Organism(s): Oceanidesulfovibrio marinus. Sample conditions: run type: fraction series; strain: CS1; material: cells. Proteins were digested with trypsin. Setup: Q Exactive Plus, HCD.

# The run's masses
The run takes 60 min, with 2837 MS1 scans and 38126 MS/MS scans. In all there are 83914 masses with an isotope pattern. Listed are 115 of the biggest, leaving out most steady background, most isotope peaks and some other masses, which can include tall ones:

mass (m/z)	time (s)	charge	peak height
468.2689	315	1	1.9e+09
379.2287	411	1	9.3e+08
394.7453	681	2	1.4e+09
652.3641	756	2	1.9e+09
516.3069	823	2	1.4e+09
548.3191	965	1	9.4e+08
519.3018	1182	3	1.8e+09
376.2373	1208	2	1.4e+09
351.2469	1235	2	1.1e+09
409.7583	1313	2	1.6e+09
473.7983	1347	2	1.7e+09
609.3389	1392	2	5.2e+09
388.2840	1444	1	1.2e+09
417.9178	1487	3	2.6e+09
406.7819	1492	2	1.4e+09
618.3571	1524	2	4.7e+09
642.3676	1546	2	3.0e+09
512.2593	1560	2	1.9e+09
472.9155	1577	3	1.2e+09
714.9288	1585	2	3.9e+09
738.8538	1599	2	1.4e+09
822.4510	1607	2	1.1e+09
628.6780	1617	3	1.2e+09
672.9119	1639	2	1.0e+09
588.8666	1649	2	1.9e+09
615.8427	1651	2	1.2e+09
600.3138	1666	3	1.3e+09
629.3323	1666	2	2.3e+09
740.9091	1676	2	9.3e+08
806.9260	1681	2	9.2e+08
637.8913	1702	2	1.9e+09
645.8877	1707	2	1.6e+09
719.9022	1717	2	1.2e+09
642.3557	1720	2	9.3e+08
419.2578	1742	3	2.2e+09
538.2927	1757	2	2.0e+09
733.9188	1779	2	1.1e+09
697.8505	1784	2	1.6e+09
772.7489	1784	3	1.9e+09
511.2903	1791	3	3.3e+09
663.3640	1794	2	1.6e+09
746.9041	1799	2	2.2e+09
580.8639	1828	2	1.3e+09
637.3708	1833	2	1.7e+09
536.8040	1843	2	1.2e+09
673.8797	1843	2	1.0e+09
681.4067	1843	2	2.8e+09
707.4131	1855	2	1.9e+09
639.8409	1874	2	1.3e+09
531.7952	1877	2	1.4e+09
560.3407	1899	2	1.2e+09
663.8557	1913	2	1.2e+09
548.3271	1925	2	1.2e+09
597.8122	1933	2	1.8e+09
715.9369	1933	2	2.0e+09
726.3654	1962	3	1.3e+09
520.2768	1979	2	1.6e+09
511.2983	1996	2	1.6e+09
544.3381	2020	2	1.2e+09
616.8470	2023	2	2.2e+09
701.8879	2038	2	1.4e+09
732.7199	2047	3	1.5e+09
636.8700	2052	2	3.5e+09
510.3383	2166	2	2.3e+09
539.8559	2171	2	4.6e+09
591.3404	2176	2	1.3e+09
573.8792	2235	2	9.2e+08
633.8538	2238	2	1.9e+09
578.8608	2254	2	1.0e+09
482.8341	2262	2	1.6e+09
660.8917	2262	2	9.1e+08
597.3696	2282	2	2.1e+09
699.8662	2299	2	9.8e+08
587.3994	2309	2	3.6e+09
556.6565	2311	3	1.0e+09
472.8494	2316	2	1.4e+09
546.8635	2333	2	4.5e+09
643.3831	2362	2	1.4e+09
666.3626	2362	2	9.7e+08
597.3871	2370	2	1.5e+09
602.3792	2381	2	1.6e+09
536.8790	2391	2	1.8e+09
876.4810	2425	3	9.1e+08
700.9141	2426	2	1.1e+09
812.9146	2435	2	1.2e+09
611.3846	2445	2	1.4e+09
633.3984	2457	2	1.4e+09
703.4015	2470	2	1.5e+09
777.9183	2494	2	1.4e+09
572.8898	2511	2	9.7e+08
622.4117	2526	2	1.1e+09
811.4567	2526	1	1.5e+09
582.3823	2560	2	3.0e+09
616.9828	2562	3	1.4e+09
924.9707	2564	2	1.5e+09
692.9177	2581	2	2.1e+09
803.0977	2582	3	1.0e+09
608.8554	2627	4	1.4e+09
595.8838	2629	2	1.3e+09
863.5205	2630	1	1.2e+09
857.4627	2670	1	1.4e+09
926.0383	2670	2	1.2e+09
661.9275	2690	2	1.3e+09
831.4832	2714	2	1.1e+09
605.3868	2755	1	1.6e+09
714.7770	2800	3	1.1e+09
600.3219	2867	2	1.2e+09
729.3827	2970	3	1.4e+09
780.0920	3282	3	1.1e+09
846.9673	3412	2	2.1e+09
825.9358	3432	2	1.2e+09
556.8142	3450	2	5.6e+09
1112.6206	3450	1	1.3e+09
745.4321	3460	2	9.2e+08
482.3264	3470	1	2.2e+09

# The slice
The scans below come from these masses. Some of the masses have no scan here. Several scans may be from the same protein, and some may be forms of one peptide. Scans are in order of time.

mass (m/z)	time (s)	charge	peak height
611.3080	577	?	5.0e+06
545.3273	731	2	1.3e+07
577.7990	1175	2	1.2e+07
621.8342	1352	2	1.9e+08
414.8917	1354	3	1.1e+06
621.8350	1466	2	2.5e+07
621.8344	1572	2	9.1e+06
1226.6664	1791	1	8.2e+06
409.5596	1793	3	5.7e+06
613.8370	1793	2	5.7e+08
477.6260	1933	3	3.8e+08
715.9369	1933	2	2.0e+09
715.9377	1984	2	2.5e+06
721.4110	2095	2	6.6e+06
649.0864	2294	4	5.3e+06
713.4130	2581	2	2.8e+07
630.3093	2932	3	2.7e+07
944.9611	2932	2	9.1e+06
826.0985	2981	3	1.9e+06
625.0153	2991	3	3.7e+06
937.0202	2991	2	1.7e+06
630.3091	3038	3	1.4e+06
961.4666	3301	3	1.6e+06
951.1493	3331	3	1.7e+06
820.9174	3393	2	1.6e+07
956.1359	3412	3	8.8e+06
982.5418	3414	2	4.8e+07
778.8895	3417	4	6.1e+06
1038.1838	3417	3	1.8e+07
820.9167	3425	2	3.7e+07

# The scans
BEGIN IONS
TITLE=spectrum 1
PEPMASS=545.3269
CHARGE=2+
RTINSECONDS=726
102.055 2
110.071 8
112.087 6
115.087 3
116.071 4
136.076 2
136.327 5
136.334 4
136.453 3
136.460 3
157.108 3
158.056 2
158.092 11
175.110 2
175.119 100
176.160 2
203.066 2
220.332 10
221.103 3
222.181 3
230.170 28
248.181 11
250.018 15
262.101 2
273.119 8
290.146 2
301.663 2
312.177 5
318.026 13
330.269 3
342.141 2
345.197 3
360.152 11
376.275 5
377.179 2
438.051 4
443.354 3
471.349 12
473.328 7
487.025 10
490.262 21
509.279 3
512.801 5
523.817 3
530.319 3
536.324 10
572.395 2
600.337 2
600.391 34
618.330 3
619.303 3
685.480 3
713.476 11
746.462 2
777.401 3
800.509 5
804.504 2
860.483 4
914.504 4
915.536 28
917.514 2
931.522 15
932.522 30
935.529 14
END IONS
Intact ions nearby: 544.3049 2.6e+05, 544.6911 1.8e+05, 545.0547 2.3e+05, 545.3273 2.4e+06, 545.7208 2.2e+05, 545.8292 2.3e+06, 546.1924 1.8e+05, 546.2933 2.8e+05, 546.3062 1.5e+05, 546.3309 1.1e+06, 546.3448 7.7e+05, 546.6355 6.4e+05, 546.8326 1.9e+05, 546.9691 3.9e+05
Top candidate: K(tmt)IEISDR (tentative, 50%) / (tmt)-KIEISDR (speculative, 20%)
Localization is not certain.
Source protein: sulfate adenylyltransferase (sat, A0A6P1ZKR7), if the peptide is right
Fragment matches under the best match: 175.119 y1 +R | 290.146 y2 +D | 377.179 y3 +S | 490.262 y4 +I | 619.303 y5 +E | 471.349 b2 +K(tmt)I | 600.391 b3 +E | 713.476 b4 +I | 800.509 b5 +S | 915.536 b6 +D | 157.108 y1-18 | 158.092 y1-17 | 273.119 y2-17 | 360.152 y3-17 | 330.269 a1 | 443.354 a2 | 572.395 a3 | 685.480 a4 | 536.324 precursor-18^2 | 203.066 internal-SD | 102.055 immonium E | 112.087 immonium R-17 | 230.170 whole tag

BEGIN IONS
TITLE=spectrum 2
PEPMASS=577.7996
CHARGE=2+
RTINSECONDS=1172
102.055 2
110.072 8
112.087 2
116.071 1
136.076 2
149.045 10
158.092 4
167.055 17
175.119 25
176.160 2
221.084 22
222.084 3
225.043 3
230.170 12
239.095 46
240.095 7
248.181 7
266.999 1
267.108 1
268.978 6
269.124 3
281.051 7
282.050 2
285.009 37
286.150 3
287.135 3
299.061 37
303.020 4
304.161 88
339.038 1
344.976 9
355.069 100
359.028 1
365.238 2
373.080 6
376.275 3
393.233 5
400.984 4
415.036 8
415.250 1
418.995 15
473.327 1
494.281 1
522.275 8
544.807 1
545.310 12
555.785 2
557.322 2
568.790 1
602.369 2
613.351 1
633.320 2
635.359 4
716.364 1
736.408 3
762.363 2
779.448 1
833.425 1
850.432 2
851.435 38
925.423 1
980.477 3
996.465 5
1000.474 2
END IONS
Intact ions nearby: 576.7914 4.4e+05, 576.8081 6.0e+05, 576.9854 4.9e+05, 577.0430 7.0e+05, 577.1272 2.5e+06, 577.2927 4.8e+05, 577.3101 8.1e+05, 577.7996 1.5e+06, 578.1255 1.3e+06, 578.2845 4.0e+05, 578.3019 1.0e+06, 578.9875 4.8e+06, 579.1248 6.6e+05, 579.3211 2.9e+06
Top candidate: (tmt)-YELTDER (firm, 99%)
Source protein: sulfate adenylyltransferase (sat, A0A6P1ZKR7)
Fragment matches: 175.119 y1 +R | 304.161 y2 +E | 633.320 y5 +LTD | 762.363 y6 +E | 393.233 b1 +(tmt)-Y | 522.275 b2 +E | 635.359 b3 +L | 736.408 b4 +T | 851.435 b5 +D | 980.477 b6 +E | 158.092 y1-17 | 286.150 y2-18 | 287.135 y2-17 | 833.425 b5-18 | 365.238 a1 | 494.281 a2 | 568.790 precursor-18^2 | 102.055 immonium E | 112.087 immonium R-17 | 136.076 immonium Y | 230.170 whole tag

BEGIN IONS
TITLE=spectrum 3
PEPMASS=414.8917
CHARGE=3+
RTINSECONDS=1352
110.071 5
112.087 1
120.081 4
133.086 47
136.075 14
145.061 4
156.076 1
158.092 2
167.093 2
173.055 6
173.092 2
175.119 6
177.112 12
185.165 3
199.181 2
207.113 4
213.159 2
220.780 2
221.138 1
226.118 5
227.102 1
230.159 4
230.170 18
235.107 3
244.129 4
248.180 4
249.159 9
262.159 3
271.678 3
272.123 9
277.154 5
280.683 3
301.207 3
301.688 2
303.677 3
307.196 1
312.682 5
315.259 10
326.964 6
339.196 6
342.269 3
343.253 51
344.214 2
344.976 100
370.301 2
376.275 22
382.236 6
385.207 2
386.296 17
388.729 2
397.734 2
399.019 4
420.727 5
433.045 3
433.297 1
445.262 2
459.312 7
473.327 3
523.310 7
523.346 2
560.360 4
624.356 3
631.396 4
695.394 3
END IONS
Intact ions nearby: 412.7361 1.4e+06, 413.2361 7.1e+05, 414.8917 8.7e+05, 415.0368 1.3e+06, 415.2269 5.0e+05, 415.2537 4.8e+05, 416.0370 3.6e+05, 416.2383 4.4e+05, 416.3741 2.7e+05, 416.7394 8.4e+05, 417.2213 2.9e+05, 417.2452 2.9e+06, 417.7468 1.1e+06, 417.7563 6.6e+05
Top candidate: DGVIYATM(ox)K(tmt) (firm, 99%)
Source protein: sulfate adenylyltransferase (sat, A0A6P1ZKR7)
Fragment matches: 376.275 y1 +K(tmt) | 523.310 y2 +M(ox) | 262.159 y2^2 | 624.356 y3 +T | 312.682 y3^2 | 695.394 y4 +A | 173.055 b2 +DG | 272.123 b3 +V | 385.207 b4 +I | 459.312 y2-64 | 230.159 y2-64^2 | 560.360 y3-64 | 280.683 y3-64^2 | 303.677 y3-18^2 | 631.396 y4-64 | 339.196 y4-18^2 | 420.727 y5-18^2 | 145.061 a2 | 244.129 a3 | 136.075 immonium Y | 230.170 whole tag

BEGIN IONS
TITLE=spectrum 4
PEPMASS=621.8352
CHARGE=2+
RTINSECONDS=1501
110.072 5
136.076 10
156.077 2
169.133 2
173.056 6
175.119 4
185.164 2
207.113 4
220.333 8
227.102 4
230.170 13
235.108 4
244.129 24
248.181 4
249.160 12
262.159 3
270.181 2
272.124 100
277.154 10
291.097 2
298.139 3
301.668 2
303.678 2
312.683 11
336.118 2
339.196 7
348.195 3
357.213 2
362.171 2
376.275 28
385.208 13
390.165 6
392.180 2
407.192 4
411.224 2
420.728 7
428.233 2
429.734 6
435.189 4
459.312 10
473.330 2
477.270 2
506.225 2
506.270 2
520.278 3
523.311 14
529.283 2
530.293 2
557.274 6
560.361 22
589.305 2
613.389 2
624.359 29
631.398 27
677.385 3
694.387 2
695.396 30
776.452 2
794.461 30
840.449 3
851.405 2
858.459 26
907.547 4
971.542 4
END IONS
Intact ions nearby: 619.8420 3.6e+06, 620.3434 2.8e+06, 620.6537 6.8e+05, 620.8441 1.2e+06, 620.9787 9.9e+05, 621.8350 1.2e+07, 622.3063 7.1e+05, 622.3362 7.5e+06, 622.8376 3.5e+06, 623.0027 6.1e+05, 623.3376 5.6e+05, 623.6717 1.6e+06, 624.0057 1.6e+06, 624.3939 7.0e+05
Same neutral mass as scan 3, in a different charge state, but 2 min later. Recurring here: scan 3's b2, b3, b4, y1, y2, y3 and y4.
Top candidate: DGVIYATM(ox)K(tmt) (firm, 99%)
Source protein: sulfate adenylyltransferase (sat, A0A6P1ZKR7)
Fragment matches: 376.275 y1 +K(tmt) | 523.311 y2 +M(ox) | 624.359 y3 +T | 695.396 y4 +A | 858.459 y5 +Y | 429.734 y5^2 | 971.542 y6 +I | 173.056 b2 +DG | 272.124 b3 +V | 385.208 b4 +I | 459.312 y2-64 | 560.361 y3-64 | 631.398 y4-64 | 677.385 y4-18 | 339.196 y4-18^2 | 794.461 y5-64 | 840.449 y5-18 | 420.728 y5-18^2 | 907.547 y6-64 | 477.270 y6-18^2 | 244.129 a3 | 357.213 a4 | 207.113 internal-YA-28 | 235.108 internal-YA | 249.160 internal-IY-28 | 270.181 internal-GVI | 277.154 internal-IY | 136.076 immonium Y | 230.170 whole tag

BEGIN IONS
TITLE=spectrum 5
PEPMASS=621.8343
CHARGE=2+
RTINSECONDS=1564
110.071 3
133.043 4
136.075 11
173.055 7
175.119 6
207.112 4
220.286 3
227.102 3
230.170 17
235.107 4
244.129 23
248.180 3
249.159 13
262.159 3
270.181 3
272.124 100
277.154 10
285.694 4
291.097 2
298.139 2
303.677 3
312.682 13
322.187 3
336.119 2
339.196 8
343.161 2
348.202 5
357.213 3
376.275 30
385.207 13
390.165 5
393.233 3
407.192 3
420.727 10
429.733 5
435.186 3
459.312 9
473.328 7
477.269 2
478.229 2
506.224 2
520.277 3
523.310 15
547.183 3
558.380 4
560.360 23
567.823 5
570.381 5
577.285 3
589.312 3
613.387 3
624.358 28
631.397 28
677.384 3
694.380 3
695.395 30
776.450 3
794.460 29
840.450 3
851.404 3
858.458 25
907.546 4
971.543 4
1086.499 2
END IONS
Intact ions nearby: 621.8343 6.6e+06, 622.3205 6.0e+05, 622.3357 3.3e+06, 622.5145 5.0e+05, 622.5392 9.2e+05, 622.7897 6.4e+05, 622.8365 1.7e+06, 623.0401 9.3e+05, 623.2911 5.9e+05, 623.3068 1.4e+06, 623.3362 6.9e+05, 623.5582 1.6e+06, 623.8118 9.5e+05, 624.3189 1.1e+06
The same neutral mass as scan 3, in a different charge state, but 4 min later. Shared peaks include that scan's b2, b3, b4, y1, y2, y3 and y4.
Top candidate: DGVIYATM(ox)K(tmt) (firm, 99%)
Source protein: sulfate adenylyltransferase (sat, A0A6P1ZKR7)
Fragment matches: 376.275 y1 +K(tmt) | 523.310 y2 +M(ox) | 624.358 y3 +T | 695.395 y4 +A | 348.202 y4^2 | 858.458 y5 +Y | 429.733 y5^2 | 971.543 y6 +I | 173.055 b2 +DG | 272.124 b3 +V | 385.207 b4 +I | 459.312 y2-64 | 560.360 y3-64 | 631.397 y4-64 | 677.384 y4-18 | 339.196 y4-18^2 | 794.460 y5-64 | 840.450 y5-18 | 420.727 y5-18^2 | 907.546 y6-64 | 477.269 y6-18^2 | 244.129 a3 | 357.213 a4 | 207.112 internal-YA-28 | 235.107 internal-YA | 249.159 internal-IY-28 | 270.181 internal-GVI | 277.154 internal-IY | 136.075 immonium Y | 230.170 whole tag

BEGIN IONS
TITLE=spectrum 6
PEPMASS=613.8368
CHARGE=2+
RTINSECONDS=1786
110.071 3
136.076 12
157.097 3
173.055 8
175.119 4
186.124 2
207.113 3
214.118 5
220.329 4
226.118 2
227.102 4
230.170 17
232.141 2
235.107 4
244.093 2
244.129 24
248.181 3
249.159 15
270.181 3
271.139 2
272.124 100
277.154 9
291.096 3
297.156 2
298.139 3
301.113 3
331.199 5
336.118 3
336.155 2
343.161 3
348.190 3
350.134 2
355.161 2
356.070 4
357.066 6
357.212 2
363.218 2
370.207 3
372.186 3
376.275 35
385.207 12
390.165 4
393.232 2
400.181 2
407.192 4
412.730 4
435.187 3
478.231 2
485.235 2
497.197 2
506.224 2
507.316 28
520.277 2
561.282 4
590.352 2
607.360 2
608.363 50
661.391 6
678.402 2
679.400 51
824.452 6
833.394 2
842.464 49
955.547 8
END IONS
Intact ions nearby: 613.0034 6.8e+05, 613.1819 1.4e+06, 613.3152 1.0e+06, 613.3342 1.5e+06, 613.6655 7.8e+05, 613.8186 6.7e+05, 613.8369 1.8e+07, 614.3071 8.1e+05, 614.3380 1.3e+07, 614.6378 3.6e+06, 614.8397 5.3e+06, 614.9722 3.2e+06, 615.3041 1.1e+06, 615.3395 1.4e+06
Relative to scan 3, this peptide measures about 15.99 Da lighter. The peaks in common include scan 3's b2, b3, b4 and y1. Moved by the same mass: scan 3's y2 to 507.316, y3 to 608.363, y4 to 679.400.
Top candidate: DGVIYATMK(tmt) (firm, 99%)
Source protein: sulfate adenylyltransferase (sat, A0A6P1ZKR7)
Fragment matches: 376.275 y1 +K(tmt) | 507.316 y2 +M | 608.363 y3 +T | 679.400 y4 +A | 842.464 y5 +Y | 955.547 y6 +I | 173.055 b2 +DG | 272.124 b3 +V | 385.207 b4 +I | 590.352 y3-18 | 661.391 y4-18 | 331.199 y4-18^2 | 824.452 y5-18 | 412.730 y5-18^2 | 244.129 a3 | 357.212 a4 | 157.097 internal-GV | 207.113 internal-YA-28 | 235.107 internal-YA | 249.159 internal-IY-28 | 270.181 internal-GVI | 277.154 internal-IY | 336.155 internal-YAT | 348.190 internal-IYA | 136.076 immonium Y | 230.170 whole tag

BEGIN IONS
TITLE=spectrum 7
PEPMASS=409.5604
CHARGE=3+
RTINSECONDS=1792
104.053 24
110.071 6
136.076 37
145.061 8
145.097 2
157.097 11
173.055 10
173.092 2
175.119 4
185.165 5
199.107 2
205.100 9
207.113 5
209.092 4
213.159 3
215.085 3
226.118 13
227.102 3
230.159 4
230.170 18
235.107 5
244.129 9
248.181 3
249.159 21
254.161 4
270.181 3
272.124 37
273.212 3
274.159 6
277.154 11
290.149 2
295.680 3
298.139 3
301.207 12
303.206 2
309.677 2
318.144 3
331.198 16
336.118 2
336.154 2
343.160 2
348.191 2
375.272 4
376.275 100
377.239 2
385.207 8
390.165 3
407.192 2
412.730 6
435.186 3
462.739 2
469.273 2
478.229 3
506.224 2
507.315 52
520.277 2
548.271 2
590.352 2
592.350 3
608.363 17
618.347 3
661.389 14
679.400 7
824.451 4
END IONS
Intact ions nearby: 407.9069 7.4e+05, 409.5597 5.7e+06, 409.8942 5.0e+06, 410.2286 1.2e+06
The same neutral mass as scan 6, in a different charge state and at about the same time. The peaks in common include scan 6's b2, b3, b4, y1, y2, y3 and y4.
Top candidate: DGVIYATMK(tmt) (firm, 99%)
Source protein: sulfate adenylyltransferase (sat, A0A6P1ZKR7)
Fragment matches: 376.275 y1 +K(tmt) | 507.315 y2 +M | 254.161 y2^2 | 608.363 y3 +T | 679.400 y4 +A | 173.055 b2 +DG | 272.124 b3 +V | 385.207 b4 +I | 548.271 b5 +Y | 590.352 y3-18 | 295.680 y3-18^2 | 661.389 y4-18 | 331.198 y4-18^2 | 824.451 y5-18 | 412.730 y5-18^2 | 469.273 y6-18^2 | 145.061 a2 | 244.129 a3 | 520.277 a5 | 145.097 internal-AT-28 | 157.097 internal-GV | 173.092 internal-AT | 185.165 internal-VI-28 | 207.113 internal-YA-28 | 213.159 internal-VI | 235.107 internal-YA | 249.159 internal-IY-28 | 270.181 internal-GVI | 277.154 internal-IY | 318.144 internal-YAT-18 | 336.154 internal-YAT | 348.191 internal-IYA | 104.053 immonium M | 136.076 immonium Y | 230.170 whole tag

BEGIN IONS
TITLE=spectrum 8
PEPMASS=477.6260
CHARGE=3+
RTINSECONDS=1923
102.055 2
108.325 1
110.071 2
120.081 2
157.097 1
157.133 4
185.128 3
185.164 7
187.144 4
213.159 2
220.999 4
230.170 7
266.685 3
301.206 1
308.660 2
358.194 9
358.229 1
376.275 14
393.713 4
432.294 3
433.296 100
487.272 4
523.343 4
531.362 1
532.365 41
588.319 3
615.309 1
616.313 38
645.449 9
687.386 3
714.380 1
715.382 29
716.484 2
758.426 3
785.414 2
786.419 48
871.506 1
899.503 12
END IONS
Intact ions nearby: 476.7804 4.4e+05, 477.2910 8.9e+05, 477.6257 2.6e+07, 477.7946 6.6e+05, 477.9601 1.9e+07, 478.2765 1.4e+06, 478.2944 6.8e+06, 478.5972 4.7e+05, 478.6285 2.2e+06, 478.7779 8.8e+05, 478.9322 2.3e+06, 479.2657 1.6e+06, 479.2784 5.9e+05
Top candidate: (tmt)-AGEEVALVGK(tmt) (firm, 99%)
Source protein: sulfate adenylyltransferase (sat, A0A6P1ZKR7)
Fragment matches: 376.275 y1 +K(tmt) | 433.296 y2 +G | 532.365 y3 +V | 266.685 y3^2 | 645.449 y4 +L | 716.484 y5 +A | 301.206 b1 +(tmt)-A | 358.229 b2 +G | 487.272 b3 +E | 616.313 b4 +E | 715.382 b5 +V | 786.419 b6 +A | 899.503 b7 +L | 588.319 a4 | 687.386 a5 | 758.426 a6 | 871.506 a7 | 157.097 internal-VG | 157.133 internal-AL-28 | 185.128 internal-AL | 185.164 internal-LV-28 | 213.159 internal-LV | 102.055 immonium E | 230.170 whole tag

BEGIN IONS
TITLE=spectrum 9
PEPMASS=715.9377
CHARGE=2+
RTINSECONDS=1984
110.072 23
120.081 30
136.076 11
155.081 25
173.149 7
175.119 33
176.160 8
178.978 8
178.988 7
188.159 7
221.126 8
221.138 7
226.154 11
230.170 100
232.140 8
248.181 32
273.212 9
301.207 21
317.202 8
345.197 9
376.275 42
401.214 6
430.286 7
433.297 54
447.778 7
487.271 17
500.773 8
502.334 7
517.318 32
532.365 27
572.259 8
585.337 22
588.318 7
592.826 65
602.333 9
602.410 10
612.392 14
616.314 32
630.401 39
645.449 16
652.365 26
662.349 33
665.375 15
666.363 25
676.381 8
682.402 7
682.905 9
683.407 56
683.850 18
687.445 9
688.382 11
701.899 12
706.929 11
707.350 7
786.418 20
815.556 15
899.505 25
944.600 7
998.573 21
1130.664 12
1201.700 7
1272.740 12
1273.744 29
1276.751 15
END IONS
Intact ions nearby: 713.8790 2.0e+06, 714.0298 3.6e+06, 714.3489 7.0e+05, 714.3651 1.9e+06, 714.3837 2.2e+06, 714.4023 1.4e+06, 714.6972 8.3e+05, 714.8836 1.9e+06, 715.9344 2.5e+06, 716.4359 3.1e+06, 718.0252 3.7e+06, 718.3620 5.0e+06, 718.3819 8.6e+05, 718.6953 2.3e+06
Same neutral mass as scan 8, at another charge. Recurring here: that scan's b3, b4, b6, b7, y1, y2, y3 and y4.
Top candidate: (tmt)-AGEEVALVGK(tmt) (firm, 99%)
Source protein: sulfate adenylyltransferase (sat, A0A6P1ZKR7)
Fragment matches: 376.275 y1 +K(tmt) | 433.297 y2 +G | 532.365 y3 +V | 645.449 y4 +L | 815.556 y6 +VA | 944.600 y7 +E | 1130.664 y9 +GE | 301.207 b1 +(tmt)-A | 487.271 b3 +GE | 616.314 b4 +E | 786.418 b6 +VA | 899.505 b7 +L | 998.573 b8 +V | 273.212 a1 | 588.318 a4 | 706.929 precursor-18^2 | 230.170 whole tag

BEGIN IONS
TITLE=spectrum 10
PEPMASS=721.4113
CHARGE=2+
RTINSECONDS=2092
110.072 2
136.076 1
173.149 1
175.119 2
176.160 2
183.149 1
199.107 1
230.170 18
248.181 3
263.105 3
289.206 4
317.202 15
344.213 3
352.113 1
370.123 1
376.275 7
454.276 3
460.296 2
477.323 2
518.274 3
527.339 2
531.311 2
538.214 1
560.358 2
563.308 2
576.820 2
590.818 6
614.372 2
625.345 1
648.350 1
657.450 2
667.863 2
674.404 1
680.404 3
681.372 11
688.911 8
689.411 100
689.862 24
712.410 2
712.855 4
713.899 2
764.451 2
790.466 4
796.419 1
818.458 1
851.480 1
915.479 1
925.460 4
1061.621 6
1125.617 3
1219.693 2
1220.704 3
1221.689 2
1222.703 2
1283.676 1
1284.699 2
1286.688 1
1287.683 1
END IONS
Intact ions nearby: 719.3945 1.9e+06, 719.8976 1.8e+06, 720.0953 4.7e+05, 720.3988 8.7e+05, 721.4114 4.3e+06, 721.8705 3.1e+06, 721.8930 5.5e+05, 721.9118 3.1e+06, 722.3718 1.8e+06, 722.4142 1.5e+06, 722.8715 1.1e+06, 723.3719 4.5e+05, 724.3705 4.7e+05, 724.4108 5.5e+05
Top candidate: (tmt)-SPLSGFM(ox)TK(tmt) (fair, 80%)
Source protein: sulfate adenylyltransferase (sat, A0A6P1ZKR7), if the peptide is right
Fragment matches: 376.275 y1 +K(tmt) | 477.323 y2 +T | 915.479 y6 | 1125.617 y8 +PL | 563.308 y8^2 | 317.202 b1 +(tmt)-S | 527.339 b3 +PL | 614.372 b4 +S | 818.458 b6 +GF | 460.296 y2-17 | 560.358 y3-64 | 764.451 y5-64 | 851.480 y6-64 | 1061.621 y8-64 | 531.311 y8-64^2 | 289.206 a1 | 790.466 a6 | 689.411 precursor-64^2 | 712.410 precursor-18^2 | 230.170 whole tag

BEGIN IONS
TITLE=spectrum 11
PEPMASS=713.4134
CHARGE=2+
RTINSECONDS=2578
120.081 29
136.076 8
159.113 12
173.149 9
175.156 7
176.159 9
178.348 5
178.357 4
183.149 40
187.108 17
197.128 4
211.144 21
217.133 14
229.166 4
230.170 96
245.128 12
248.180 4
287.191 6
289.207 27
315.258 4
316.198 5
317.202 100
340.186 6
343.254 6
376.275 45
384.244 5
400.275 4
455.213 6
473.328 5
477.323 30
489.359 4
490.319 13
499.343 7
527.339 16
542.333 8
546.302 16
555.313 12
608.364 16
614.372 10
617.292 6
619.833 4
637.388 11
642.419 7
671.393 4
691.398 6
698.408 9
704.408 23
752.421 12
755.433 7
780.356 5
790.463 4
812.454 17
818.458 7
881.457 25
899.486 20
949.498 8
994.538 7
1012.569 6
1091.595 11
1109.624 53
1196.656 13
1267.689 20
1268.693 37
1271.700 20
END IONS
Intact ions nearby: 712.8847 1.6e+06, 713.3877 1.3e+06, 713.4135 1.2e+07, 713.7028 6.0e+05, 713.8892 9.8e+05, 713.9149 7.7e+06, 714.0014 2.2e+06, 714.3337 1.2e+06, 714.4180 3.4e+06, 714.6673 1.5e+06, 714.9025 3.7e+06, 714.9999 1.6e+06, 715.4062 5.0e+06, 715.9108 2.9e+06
Top candidate: (tmt)-SPLSGFMTK(tmt) (firm, 99%)
Source protein: sulfate adenylyltransferase (sat, A0A6P1ZKR7)
Fragment matches: 376.275 y1 +K(tmt) | 477.323 y2 +T | 608.364 y3 +M | 755.433 y4 +F | 812.454 y5 +G | 899.486 y6 +S | 1012.569 y7 +L | 1109.624 y8 +P | 555.313 y8^2 | 317.202 b1 +(tmt)-S | 527.339 b3 +PL | 614.372 b4 +S | 671.393 b5 +G | 818.458 b6 +F | 949.498 b7 +M | 289.207 a1 | 499.343 a3 | 790.463 a6 | 704.408 precursor-18^2 | 183.149 internal-PL-28 | 211.144 internal-PL | 120.081 immonium F | 230.170 whole tag

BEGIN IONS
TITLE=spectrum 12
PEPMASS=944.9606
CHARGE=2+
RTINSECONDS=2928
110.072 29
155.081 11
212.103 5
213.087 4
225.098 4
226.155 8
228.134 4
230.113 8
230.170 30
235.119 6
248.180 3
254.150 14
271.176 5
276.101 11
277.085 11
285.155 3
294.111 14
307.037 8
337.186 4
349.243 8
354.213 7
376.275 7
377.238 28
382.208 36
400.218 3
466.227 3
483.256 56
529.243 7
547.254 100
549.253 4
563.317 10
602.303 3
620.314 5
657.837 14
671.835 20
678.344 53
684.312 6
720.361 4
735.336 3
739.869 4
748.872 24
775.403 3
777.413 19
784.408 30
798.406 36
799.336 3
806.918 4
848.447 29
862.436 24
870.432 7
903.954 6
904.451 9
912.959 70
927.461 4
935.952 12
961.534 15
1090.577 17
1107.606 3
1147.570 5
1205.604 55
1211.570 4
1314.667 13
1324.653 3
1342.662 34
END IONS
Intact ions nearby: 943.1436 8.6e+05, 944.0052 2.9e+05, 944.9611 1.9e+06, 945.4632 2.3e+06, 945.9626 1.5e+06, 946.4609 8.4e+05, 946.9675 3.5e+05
Top candidate: (tmt)-FWDVALEDHPGVQM(ox) (firm, 99%)
Source protein: sulfate adenylyltransferase (sat, A0A6P1ZKR7)
Fragment matches: 294.111 y2 +QM(ox) | 547.254 y5 +PGV | 684.312 y6 +H | 799.336 y7 +D | 1211.570 y11 | 377.238 b1 +(tmt)-F | 563.317 b2 +W | 678.344 b3 +D | 777.413 b4 +V | 848.447 b5 +A | 961.534 b6 +L | 1090.577 b7 +E | 1205.604 b8 +D | 1342.662 b9 +H | 671.835 b9^2 | 720.361 b10^2 +P | 748.872 b11^2 +G | 798.406 b12^2 +V | 862.436 b13^2 +Q | 230.113 y2-64 | 276.101 y2-18 | 277.085 y2-17 | 483.256 y5-64 | 620.314 y6-64 | 1147.570 y11-64 | 1324.653 b9-18 | 739.869 b11-18^2 | 349.243 a1 | 1314.667 a9 | 912.959 precursor-64^2 | 935.952 precursor-18^2 | 155.081 internal-PG | 228.134 internal-VQ | 235.119 internal-HP | 254.150 internal-PGV | 285.155 internal-GVQ | 382.208 internal-PGVQ | 110.072 immonium H | 230.170 whole tag

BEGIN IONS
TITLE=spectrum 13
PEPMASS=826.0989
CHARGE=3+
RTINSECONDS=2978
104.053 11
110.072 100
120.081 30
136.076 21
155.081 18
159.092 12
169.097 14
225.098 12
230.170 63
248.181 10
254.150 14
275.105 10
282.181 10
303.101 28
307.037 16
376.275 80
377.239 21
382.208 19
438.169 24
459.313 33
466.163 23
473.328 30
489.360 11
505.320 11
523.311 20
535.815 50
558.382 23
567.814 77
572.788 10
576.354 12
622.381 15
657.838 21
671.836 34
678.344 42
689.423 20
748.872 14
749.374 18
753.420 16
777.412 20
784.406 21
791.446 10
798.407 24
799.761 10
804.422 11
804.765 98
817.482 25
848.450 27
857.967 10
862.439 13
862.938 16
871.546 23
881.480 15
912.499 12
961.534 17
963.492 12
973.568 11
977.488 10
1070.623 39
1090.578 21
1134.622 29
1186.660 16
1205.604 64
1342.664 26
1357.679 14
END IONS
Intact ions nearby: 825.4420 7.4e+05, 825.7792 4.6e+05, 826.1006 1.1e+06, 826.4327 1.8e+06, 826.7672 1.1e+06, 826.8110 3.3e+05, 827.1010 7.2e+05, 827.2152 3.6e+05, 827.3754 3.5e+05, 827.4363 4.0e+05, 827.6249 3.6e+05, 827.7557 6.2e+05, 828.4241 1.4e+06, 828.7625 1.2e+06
Relative to scan 12, the neutral mass is about 587.37 Da heavier. Recurring here: that scan's b6, b7, b8, b9, b9^2, b11^2, b12^2 and b13^2. Shifted by that mass: that scan's y2 to 881.480 (y5 here), y5 to 1134.622 (y8 here).
Top candidate: (tmt)-FWDVALEDHPGVQMVM(ox)K(tmt) (firm, 99%)
Source protein: sulfate adenylyltransferase (sat, A0A6P1ZKR7)
Fragment matches: 376.275 y1 +K(tmt) | 523.311 y2 +M(ox) | 622.381 y3 +V | 753.420 y4 +M | 881.480 y5 +Q | 1134.622 y8 +PGV | 567.814 y8^2 | 377.239 b1 +(tmt)-F | 678.344 b3 +WD | 777.412 b4 +V | 848.450 b5 +A | 961.534 b6 +L | 1090.578 b7 +E | 1205.604 b8 +D | 1342.664 b9 +H | 671.836 b9^2 | 748.872 b11^2 +PG | 798.407 b12^2 +V | 862.439 b13^2 +Q | 977.488 b15^2 +MV | 459.313 y2-64 | 558.382 y3-64 | 689.423 y4-64 | 817.482 y5-64 | 973.568 y7-64 | 1070.623 y8-64 | 535.815 y8-64^2 | 749.374 y11-18^2 | 804.765 precursor-64^3 | 155.081 internal-PG | 254.150 internal-PGV | 382.208 internal-PGVQ | 104.053 immonium M | 110.072 immonium H | 120.081 immonium F | 159.092 immonium W | 230.170 whole tag | 862.938 b13^2+i

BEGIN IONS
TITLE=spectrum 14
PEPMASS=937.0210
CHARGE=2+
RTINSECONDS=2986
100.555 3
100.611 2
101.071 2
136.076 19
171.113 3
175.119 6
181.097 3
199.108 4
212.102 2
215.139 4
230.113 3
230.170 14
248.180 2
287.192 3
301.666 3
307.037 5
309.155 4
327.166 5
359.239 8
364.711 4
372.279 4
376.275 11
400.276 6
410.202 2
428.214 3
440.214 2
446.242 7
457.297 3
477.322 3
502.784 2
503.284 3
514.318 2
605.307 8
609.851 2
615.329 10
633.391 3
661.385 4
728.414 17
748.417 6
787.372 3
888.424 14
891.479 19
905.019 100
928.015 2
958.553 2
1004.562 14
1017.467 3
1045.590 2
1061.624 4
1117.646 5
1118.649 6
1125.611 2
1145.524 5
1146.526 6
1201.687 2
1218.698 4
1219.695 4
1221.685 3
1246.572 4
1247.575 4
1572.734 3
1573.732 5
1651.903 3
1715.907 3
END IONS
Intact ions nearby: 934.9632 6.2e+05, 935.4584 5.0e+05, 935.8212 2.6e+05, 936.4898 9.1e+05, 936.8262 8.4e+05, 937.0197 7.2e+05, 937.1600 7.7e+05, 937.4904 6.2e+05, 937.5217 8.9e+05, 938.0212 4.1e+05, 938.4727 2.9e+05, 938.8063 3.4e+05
Top candidate: (tmt)-GIGGFSPLSGFM(ox)TK(tmt) (good, 90%)
Source protein: sulfate adenylyltransferase (sat, A0A6P1ZKR7)
Fragment matches: 376.275 y1 +K(tmt) | 477.322 y2 +T | 1125.611 y8 | 287.192 b1 +(tmt)-G | 400.276 b2 +I | 457.297 b3 +G | 514.318 b4 +G | 661.385 b5 +F | 748.417 b6 +S | 958.553 b8 +PL | 1045.590 b9 +S | 1061.624 y8-64 | 372.279 a2 | 633.391 a5 | 905.019 precursor-64^2 | 928.015 precursor-18^2 | 230.170 whole tag

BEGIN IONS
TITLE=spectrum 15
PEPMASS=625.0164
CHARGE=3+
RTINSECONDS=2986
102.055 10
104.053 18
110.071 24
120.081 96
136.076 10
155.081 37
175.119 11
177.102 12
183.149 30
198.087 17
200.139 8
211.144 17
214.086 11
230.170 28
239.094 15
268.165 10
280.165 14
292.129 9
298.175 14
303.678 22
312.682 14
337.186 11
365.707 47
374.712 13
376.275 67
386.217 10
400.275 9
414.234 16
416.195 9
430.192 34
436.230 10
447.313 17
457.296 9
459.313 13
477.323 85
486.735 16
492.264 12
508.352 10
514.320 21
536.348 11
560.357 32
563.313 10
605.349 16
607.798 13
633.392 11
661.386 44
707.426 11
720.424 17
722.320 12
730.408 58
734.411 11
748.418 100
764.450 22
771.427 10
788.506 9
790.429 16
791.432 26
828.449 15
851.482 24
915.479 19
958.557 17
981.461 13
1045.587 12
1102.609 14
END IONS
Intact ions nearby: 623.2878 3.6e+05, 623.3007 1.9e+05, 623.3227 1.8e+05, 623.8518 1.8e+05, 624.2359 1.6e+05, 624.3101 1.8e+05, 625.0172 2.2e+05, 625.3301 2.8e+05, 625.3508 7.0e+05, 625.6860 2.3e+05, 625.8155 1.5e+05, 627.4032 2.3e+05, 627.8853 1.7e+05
Same neutral mass as scan 14, in a different charge state and at about the same time. Recurring here: scan 14's b3, b4, b5, b6, b8, b9, y1 and y2.
Top candidate: (tmt)-GIGGFSPLSGFM(ox)TK(tmt) (firm, 99%)
Source protein: sulfate adenylyltransferase (sat, A0A6P1ZKR7)
Fragment matches: 376.275 y1 +K(tmt) | 477.323 y2 +T | 312.682 y3^2 +M(ox) | 771.427 y4 +F | 386.217 y4^2 | 828.449 y5 +G | 915.479 y6 +S | 563.313 y8^2 +PL | 400.275 b2 +(tmt)-GI | 457.296 b3 +G | 514.320 b4 +G | 661.386 b5 +F | 748.418 b6 +S | 958.557 b8 +PL | 1045.587 b9 +S | 1102.609 b10 +G | 459.313 y2-18 | 560.357 y3-64 | 303.678 y3-18^2 | 707.426 y4-64 | 764.450 y5-64 | 851.482 y6-64 | 730.408 b6-18 | 633.392 a5 | 720.424 a6 | 183.149 internal-PL-28 | 211.144 internal-PL | 280.165 internal-SPL-18 | 292.129 internal-GFS | 298.175 internal-SPL | 104.053 immonium M | 120.081 immonium F | 230.170 whole tag

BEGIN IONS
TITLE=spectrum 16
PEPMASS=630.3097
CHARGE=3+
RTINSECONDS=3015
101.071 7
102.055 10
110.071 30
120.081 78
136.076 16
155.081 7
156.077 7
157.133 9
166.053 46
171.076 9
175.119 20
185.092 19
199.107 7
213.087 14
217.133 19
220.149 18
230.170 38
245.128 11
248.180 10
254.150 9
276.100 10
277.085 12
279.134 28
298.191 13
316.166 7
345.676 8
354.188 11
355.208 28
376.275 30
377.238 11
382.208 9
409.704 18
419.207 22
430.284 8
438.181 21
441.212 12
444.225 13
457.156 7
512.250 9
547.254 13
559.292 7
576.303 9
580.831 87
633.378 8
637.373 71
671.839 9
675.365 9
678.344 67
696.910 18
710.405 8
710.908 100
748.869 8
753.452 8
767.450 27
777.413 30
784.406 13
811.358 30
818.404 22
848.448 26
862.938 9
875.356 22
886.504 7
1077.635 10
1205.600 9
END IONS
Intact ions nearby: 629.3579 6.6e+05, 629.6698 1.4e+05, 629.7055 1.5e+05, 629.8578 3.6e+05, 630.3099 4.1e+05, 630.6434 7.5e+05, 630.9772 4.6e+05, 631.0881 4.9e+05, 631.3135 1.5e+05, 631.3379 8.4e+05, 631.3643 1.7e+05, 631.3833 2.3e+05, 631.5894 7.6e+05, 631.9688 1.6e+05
The same neutral mass as scan 12, at another charge. The peaks in common include scan 12's b1, b3, b4, b5, b8, b9^2, b11^2 and y5.
Top candidate: (tmt)-FWDVALEDHPGVQM(ox) (firm, 99%)
Source protein: sulfate adenylyltransferase (sat, A0A6P1ZKR7)
Fragment matches: 166.053 y1 +M(ox) | 547.254 y5 | 377.238 b1 +(tmt)-F | 678.344 b3 +WD | 777.413 b4 +V | 848.448 b5 +A | 1205.600 b8 +LED | 671.839 b9^2 +H | 748.869 b11^2 +PG | 276.100 y2-18 | 277.085 y2-17 | 254.150 internal-PGV | 382.208 internal-PGVQ | 101.071 immonium Q | 102.055 immonium E | 110.071 immonium H | 120.081 immonium F | 230.170 whole tag

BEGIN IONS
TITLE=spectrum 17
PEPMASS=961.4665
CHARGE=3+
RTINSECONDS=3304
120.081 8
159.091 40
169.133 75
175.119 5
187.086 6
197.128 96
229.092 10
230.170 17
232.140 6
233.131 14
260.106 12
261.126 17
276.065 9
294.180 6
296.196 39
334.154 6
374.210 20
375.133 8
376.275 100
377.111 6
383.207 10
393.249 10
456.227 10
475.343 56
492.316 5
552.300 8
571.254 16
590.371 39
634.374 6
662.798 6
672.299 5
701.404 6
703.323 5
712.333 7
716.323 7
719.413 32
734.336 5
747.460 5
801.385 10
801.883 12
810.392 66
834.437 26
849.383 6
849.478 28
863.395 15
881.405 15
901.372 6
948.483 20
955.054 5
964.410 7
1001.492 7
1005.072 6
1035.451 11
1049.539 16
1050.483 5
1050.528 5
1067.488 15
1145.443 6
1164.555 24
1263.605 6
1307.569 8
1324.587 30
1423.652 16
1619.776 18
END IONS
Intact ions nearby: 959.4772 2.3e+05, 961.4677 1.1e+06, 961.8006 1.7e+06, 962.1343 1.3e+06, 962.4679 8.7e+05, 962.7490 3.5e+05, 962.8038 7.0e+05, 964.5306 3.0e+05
Top candidate: M(ox)LLSDGTFWPVPVVC(cam)DTNDEDVK(tmt) (firm, 99%)
Source protein: sulfate adenylyltransferase (sat, A0A6P1ZKR7)
Fragment matches: 376.275 y1 +K(tmt) | 475.343 y2 +V | 590.371 y3 +D | 719.413 y4 +E | 834.437 y5 +D | 948.483 y6 +N | 1049.539 y7 +T | 1324.587 y9 +C(cam)D | 662.798 y9^2 | 1423.652 y10 +V | 712.333 y10^2 | 1619.776 y12 +PV | 810.392 y12^2 | 1001.492 y15^2 +WPV | 261.126 b2 +M(ox)L | 374.210 b3 +L | 734.336 b7 | 881.405 b8 +F | 1067.488 b9 +W | 1263.605 b11 +PV | 701.404 y4-18 | 1307.569 y9-17 | 703.323 y10-18^2 | 801.385 y12-18^2 | 801.883 y12-17^2 | 197.128 b2-64 | 716.323 b7-18 | 863.395 b8-18 | 233.131 a2 | 260.106 internal-VC(cam) | 276.065 internal-C(cam)D | 294.180 internal-PVP | 296.196 internal-VPV | 334.154 internal-FW | 375.133 internal-VC(cam)D | 377.111 internal-C(cam)DT | 383.207 internal-WPV | 393.249 internal-PVPV | 456.227 internal-PVVC(cam) | 492.316 internal-PVPVV | 571.254 internal-PVVC(cam)D | 672.299 internal-PVVC(cam)DT | 120.081 immonium F | 159.091 immonium W | 230.170 whole tag

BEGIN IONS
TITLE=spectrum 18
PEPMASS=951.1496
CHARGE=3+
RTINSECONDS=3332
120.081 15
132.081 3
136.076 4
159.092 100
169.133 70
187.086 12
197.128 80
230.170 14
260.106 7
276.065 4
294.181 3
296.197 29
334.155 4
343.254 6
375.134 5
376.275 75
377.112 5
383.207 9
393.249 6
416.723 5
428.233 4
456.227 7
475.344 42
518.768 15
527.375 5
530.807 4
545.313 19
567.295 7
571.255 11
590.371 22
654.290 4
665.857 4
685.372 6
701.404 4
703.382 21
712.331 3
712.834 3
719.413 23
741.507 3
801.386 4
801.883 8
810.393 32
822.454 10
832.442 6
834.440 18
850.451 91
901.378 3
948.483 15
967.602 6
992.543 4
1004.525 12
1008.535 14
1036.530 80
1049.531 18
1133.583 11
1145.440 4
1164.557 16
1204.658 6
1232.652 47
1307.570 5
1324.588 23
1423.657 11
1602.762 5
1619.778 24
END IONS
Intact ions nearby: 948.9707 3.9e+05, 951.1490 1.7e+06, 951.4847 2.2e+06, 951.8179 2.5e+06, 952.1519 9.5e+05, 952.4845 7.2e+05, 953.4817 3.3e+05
Compared with scan 17, the neutral mass is about 30.95 Da lighter. Recurring here: that scan's y5, y6, y7, y9, y10, y10^2, y12 and y12^2. Moved by the same mass: scan 17's b3 to 343.254 (b1 here), b7 to 703.382 (b5 here), b8 to 850.451 (b6 here), b9 to 1036.530 (b7 here), b11 to 1232.652 (b9 here).
Top candidate: (tmt)-LSDGTFWPVPVVC(cam)DTNDEDVK(tmt) (firm, 99%)
Source protein: sulfate adenylyltransferase (sat, A0A6P1ZKR7)
Fragment matches: 376.275 y1 +K(tmt) | 475.344 y2 +V | 590.371 y3 +D | 719.413 y4 +E | 834.440 y5 +D | 948.483 y6 +N | 1049.531 y7 +T | 1164.557 y8 +D | 1324.588 y9 +C(cam) | 1423.657 y10 +V | 712.331 y10^2 | 1619.778 y12 +PV | 810.393 y12^2 | 343.254 b1 +(tmt)-L | 545.313 b3 +SD | 703.382 b5 +GT | 850.451 b6 +F | 1036.530 b7 +W | 1133.583 b8 +P | 1232.652 b9 +V | 701.404 y4-18 | 1307.570 y9-17 | 654.290 y9-17^2 | 1602.762 y12-17 | 801.386 y12-18^2 | 801.883 y12-17^2 | 685.372 b5-18 | 832.442 b6-18 | 822.454 a6 | 1008.535 a7 | 1204.658 a9 | 169.133 internal-PV-28 | 197.128 internal-PV | 260.106 internal-VC(cam) | 276.065 internal-C(cam)D | 294.181 internal-PVP | 296.197 internal-VPV | 334.155 internal-FW | 375.134 internal-VC(cam)D | 377.112 internal-C(cam)DT | 383.207 internal-WPV | 393.249 internal-PVPV | 456.227 internal-PVVC(cam) | 571.255 internal-PVVC(cam)D | 120.081 immonium F | 159.092 immonium W | 230.170 whole tag | 712.834 y10^2+i

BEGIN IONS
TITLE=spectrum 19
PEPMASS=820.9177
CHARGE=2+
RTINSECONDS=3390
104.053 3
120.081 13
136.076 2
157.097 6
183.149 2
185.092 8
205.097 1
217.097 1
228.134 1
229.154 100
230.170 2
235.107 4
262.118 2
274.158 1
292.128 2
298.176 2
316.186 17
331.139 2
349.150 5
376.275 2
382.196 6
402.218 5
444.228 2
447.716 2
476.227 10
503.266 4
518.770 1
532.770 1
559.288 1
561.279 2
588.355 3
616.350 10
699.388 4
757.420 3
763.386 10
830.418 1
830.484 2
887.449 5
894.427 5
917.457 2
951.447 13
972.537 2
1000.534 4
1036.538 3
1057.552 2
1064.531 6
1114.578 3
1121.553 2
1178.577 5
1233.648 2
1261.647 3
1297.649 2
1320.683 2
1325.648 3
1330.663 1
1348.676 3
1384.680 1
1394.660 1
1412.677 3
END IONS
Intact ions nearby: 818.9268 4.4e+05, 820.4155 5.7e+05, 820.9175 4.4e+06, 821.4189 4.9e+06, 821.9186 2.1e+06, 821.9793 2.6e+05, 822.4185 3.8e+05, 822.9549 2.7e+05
Top candidate: (tmt)-GDTIM(ox)MGIGGFSPL (firm, 99%)
Source protein: sulfate adenylyltransferase (sat, A0A6P1ZKR7)
Fragment matches: 229.154 y2 +PL | 316.186 y3 +S | 402.218 b2 +(tmt)-GD | 503.266 b3 +T | 616.350 b4 +I | 763.386 b5 +M(ox) | 894.427 b6 +M | 951.447 b7 +G | 1064.531 b8 +I | 1121.553 b9 +G | 1178.577 b10 +G | 1325.648 b11 +F | 1412.677 b12 +S | 298.176 y3-18 | 559.288 y6-18 | 699.388 b5-64 | 887.449 b7-64 | 1000.534 b8-64 | 1057.552 b9-64 | 1114.578 b10-64 | 1261.647 b11-64 | 1348.676 b12-64 | 1394.660 b12-18 | 588.355 a4 | 1036.538 a8 | 1297.649 a11 | 1384.680 a12 | 157.097 internal-SP-28 | 185.092 internal-SP | 205.097 internal-GF | 217.097 internal-FS-18 | 228.134 internal-GIG | 235.107 internal-FS | 262.118 internal-GGF | 292.128 internal-GFS | 349.150 internal-GGFS | 104.053 immonium M | 120.081 immonium F | 230.170 whole tag

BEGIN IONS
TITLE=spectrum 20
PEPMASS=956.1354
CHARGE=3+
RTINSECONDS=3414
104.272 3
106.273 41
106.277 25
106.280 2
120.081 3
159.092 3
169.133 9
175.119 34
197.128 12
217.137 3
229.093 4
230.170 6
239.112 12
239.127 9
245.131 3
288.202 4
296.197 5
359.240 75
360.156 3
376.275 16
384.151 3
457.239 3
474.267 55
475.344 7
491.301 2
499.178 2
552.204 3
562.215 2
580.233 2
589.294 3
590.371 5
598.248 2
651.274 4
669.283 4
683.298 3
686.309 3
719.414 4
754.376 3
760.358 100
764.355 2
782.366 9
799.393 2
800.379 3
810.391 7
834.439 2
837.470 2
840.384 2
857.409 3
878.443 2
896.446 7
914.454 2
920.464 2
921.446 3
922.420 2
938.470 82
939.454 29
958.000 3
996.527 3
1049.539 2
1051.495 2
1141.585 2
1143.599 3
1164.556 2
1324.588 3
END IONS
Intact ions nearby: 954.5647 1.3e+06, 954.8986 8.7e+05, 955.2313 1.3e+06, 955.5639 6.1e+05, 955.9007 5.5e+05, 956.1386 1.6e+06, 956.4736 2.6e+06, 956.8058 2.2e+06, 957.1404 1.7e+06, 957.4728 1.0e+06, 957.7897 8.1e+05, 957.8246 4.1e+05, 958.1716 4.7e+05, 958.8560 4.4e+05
Compared with scan 18, this peptide measures about 14.96 Da heavier. Shared peaks include that scan's y2, y3, y4, y5, y7, y8, y9 and y12^2. Moved by the same mass: scan 18's b7 to 1051.495 (b9 here).
Top candidate: MLLSDGTFWPVPVVC(cam)DTNDEDVK(tmt) (good, 90%)
Source protein: sulfate adenylyltransferase (sat, A0A6P1ZKR7)
Fragment matches: 376.275 y1 +K(tmt) | 475.344 y2 +V | 590.371 y3 +D | 719.414 y4 +E | 834.439 y5 +D | 1049.539 y7 +TN | 1164.556 y8 +D | 1324.588 y9 +C(cam) | 810.391 y12^2 +PVV | 245.131 b2 +ML | 1051.495 b9 | 217.137 a2 | 120.081 immonium F | 159.092 immonium W | 230.170 whole tag

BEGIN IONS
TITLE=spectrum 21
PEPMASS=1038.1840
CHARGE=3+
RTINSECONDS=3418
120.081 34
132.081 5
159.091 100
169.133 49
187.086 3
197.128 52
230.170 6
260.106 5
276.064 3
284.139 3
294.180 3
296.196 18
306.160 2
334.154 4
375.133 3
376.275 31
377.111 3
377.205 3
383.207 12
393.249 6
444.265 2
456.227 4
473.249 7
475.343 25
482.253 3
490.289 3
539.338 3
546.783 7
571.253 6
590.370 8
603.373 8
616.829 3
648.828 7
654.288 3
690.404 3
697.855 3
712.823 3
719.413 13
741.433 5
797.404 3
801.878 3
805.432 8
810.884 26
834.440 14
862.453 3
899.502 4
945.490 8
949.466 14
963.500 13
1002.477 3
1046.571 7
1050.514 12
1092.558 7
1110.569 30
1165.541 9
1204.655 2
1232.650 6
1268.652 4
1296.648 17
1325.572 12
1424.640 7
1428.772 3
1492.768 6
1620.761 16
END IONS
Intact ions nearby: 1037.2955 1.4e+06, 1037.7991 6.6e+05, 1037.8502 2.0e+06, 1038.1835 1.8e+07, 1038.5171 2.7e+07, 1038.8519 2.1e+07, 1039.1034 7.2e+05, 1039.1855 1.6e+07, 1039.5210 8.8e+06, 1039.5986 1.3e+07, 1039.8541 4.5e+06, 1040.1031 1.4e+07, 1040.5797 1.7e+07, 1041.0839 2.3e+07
Relative to scan 17, the neutral mass is about 230.15 Da heavier. Shared peaks include that scan's y1, y2, y3, y4 and y5.
Top candidate: (tmt)-M(ox)LLSDGTFWPVPVVC(cam)DTN(deam)DEDVK(tmt) (firm, 99%)
Source protein: sulfate adenylyltransferase (sat, A0A6P1ZKR7)
Fragment matches: 376.275 y1 +K(tmt) | 475.343 y2 +V | 590.370 y3 +D | 719.413 y4 +E | 834.440 y5 +D | 949.466 y6 +N(deam) | 1050.514 y7 +T | 1165.541 y8 +D | 1325.572 y9 +C(cam) | 1424.640 y10 +V | 712.823 y10^2 | 1620.761 y12 +PV | 810.884 y12^2 | 377.205 b1 +(tmt)-M(ox) | 490.289 b2 +L | 603.373 b3 +L | 690.404 b4 +S | 805.432 b5 +D | 862.453 b6 +G | 963.500 b7 +T | 1110.569 b8 +F | 1296.648 b9 +W | 1492.768 b11 +PV | 654.288 y9-18^2 | 801.878 y12-18^2 | 741.433 b5-64 | 899.502 b7-64 | 945.490 b7-18 | 1046.571 b8-64 | 1092.558 b8-18 | 1232.650 b9-64 | 1428.772 b11-64 | 1268.652 a9 | 169.133 internal-PV-28 | 197.128 internal-PV | 260.106 internal-VC(cam) | 276.064 internal-C(cam)D | 284.139 internal-WP | 294.180 internal-PVP | 296.196 internal-VPV | 306.160 internal-FW-28 | 334.154 internal-FW | 375.133 internal-VC(cam)D | 377.111 internal-C(cam)DT | 383.207 internal-WPV | 393.249 internal-PVPV | 456.227 internal-PVVC(cam) | 571.253 internal-PVVC(cam)D | 120.081 immonium F | 159.091 immonium W | 230.170 whole tag

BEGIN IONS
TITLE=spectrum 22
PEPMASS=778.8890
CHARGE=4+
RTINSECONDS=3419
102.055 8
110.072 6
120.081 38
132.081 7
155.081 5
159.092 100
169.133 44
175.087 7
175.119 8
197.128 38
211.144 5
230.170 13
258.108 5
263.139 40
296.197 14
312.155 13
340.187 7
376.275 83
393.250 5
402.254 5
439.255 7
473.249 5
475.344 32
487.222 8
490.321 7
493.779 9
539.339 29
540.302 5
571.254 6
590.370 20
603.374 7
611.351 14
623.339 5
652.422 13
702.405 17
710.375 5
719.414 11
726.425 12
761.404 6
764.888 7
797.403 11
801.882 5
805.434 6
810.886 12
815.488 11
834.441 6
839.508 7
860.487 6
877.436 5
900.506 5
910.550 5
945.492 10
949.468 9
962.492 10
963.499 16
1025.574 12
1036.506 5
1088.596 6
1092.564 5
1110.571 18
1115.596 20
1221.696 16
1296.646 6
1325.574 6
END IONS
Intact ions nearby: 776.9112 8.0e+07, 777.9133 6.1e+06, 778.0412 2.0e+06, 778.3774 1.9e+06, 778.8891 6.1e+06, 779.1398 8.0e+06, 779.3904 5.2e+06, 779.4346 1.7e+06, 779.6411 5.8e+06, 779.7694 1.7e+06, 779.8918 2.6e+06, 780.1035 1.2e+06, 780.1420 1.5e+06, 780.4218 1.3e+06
Same neutral mass as scan 21, at another charge and at about the same time. The peaks in common include scan 21's y1, y2, y3, y4, y5, y6, y9 and y12^2.
Top candidate: (tmt)-M(ox)LLSDGTFWPVPVVC(cam)DTN(deam)DEDVK(tmt) (firm, 98%)
Source protein: sulfate adenylyltransferase (sat, A0A6P1ZKR7)
Fragment matches: 376.275 y1 +K(tmt) | 475.344 y2 +V | 590.370 y3 +D | 719.414 y4 +E | 834.441 y5 +D | 949.468 y6 +N(deam) | 1325.574 y9 +C(cam)DT | 810.886 y12^2 +PVV | 603.374 b3 +(tmt)-M(ox)LL | 805.434 b5 +SD | 963.499 b7 +GT | 1110.571 b8 +F | 1296.646 b9 +W | 801.882 y12-18^2 | 945.492 b7-18 | 1092.564 b8-18 | 169.133 internal-PV-28 | 197.128 internal-PV | 296.197 internal-VPV | 393.250 internal-PVPV | 571.254 internal-PVVC(cam)D | 102.055 immonium E | 120.081 immonium F | 159.092 immonium W | 230.170 whole tag

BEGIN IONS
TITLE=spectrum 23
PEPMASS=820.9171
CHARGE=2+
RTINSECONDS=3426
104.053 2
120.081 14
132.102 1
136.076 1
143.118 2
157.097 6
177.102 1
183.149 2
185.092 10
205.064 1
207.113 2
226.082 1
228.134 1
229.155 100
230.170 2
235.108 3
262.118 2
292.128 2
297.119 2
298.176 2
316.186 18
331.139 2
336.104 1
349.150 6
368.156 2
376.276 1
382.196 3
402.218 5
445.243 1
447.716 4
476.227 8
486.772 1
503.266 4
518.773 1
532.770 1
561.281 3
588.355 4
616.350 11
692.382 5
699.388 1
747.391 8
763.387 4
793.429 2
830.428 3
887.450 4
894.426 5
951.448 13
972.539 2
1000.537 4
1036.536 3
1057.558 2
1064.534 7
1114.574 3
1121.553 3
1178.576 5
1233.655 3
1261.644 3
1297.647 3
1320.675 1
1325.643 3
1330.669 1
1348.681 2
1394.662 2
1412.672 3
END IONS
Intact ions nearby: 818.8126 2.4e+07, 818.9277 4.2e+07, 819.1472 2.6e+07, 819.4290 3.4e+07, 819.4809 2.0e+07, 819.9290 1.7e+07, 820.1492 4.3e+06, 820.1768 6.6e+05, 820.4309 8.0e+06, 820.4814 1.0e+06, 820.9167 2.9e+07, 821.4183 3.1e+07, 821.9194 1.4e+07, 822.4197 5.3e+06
Same precursor as scan 19. Recurring here: scan 19's b7, b8, b9, b10, b11, b12, y2 and y3.
Top candidate: (tmt)-GDTIM(ox)MGIGGFSPL (firm, 99%)
Source protein: sulfate adenylyltransferase (sat, A0A6P1ZKR7)
Fragment matches: 132.102 y1 +L | 229.155 y2 +P | 316.186 y3 +S | 402.218 b2 +(tmt)-GD | 503.266 b3 +T | 616.350 b4 +I | 763.387 b5 +M(ox) | 894.426 b6 +M | 951.448 b7 +G | 1064.534 b8 +I | 1121.553 b9 +G | 1178.576 b10 +G | 1325.643 b11 +F | 1412.672 b12 +S | 298.176 y3-18 | 445.243 y4-18 | 699.388 b5-64 | 830.428 b6-64 | 887.450 b7-64 | 1000.537 b8-64 | 1057.558 b9-64 | 1114.574 b10-64 | 1261.644 b11-64 | 1348.681 b12-64 | 1394.662 b12-18 | 588.355 a4 | 1036.536 a8 | 1297.647 a11 | 157.097 internal-SP-28 | 185.092 internal-SP | 207.113 internal-FS-28 | 228.134 internal-GIG | 235.108 internal-FS | 262.118 internal-GGF | 292.128 internal-GFS | 336.104 internal-M(ox)MG | 349.150 internal-GGFS | 104.053 immonium M | 120.081 immonium F | 230.170 whole tag

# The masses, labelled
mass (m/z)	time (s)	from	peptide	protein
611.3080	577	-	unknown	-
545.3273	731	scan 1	K(tmt)IEISDR (uncertain)	sat, if the peptide is right
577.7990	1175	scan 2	(tmt)-YELTDER	sat
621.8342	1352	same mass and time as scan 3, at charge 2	DGVIYATM(ox)K(tmt)	sat
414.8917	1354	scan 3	DGVIYATM(ox)K(tmt)	sat
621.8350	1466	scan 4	DGVIYATM(ox)K(tmt)	sat
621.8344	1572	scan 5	DGVIYATM(ox)K(tmt)	sat
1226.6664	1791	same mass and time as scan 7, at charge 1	DGVIYATMK(tmt)	sat
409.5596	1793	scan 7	DGVIYATMK(tmt)	sat
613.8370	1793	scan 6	DGVIYATMK(tmt)	sat
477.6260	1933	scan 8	(tmt)-AGEEVALVGK(tmt)	sat
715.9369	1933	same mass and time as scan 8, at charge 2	(tmt)-AGEEVALVGK(tmt)	sat
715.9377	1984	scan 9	(tmt)-AGEEVALVGK(tmt)	sat
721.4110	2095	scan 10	(tmt)-SPLSGFM(ox)TK(tmt) (uncertain)	sat, if the peptide is right
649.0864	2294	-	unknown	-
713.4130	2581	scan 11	(tmt)-SPLSGFMTK(tmt)	sat
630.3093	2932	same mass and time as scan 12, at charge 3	(tmt)-FWDVALEDHPGVQM(ox)	sat
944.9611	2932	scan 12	(tmt)-FWDVALEDHPGVQM(ox)	sat
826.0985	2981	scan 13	(tmt)-FWDVALEDHPGVQMVM(ox)K(tmt)	sat
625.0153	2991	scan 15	(tmt)-GIGGFSPLSGFM(ox)TK(tmt)	sat
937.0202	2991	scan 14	(tmt)-GIGGFSPLSGFM(ox)TK(tmt)	sat
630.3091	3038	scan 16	(tmt)-FWDVALEDHPGVQM(ox)	sat
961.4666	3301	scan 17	M(ox)LLSDGTFWPVPVVC(cam)DTNDEDVK(tmt)	sat
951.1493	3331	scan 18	(tmt)-LSDGTFWPVPVVC(cam)DTNDEDVK(tmt)	sat
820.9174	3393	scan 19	(tmt)-GDTIM(ox)MGIGGFSPL	sat
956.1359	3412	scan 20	MLLSDGTFWPVPVVC(cam)DTNDEDVK(tmt)	sat
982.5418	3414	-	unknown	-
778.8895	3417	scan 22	(tmt)-M(ox)LLSDGTFWPVPVVC(cam)DTN(deam)DEDVK(tmt)	sat
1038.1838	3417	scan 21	(tmt)-M(ox)LLSDGTFWPVPVVC(cam)DTN(deam)DEDVK(tmt)	sat
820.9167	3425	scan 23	(tmt)-GDTIM(ox)MGIGGFSPL	sat

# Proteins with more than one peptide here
- Scans 2, 3, 4, 5, 6, 7, 8, 9, 11, 12, 13, 14, 15, 16, 17, 18, 19, 20, 21, 22 and 23: 10 peptides of sulfate adenylyltransferase (sat, A0A6P1ZKR7). These scans cover residues 44-63, 73-114, 119-125 and 144-160 of its 428 residues. Scans 1 and 10 may belong here too.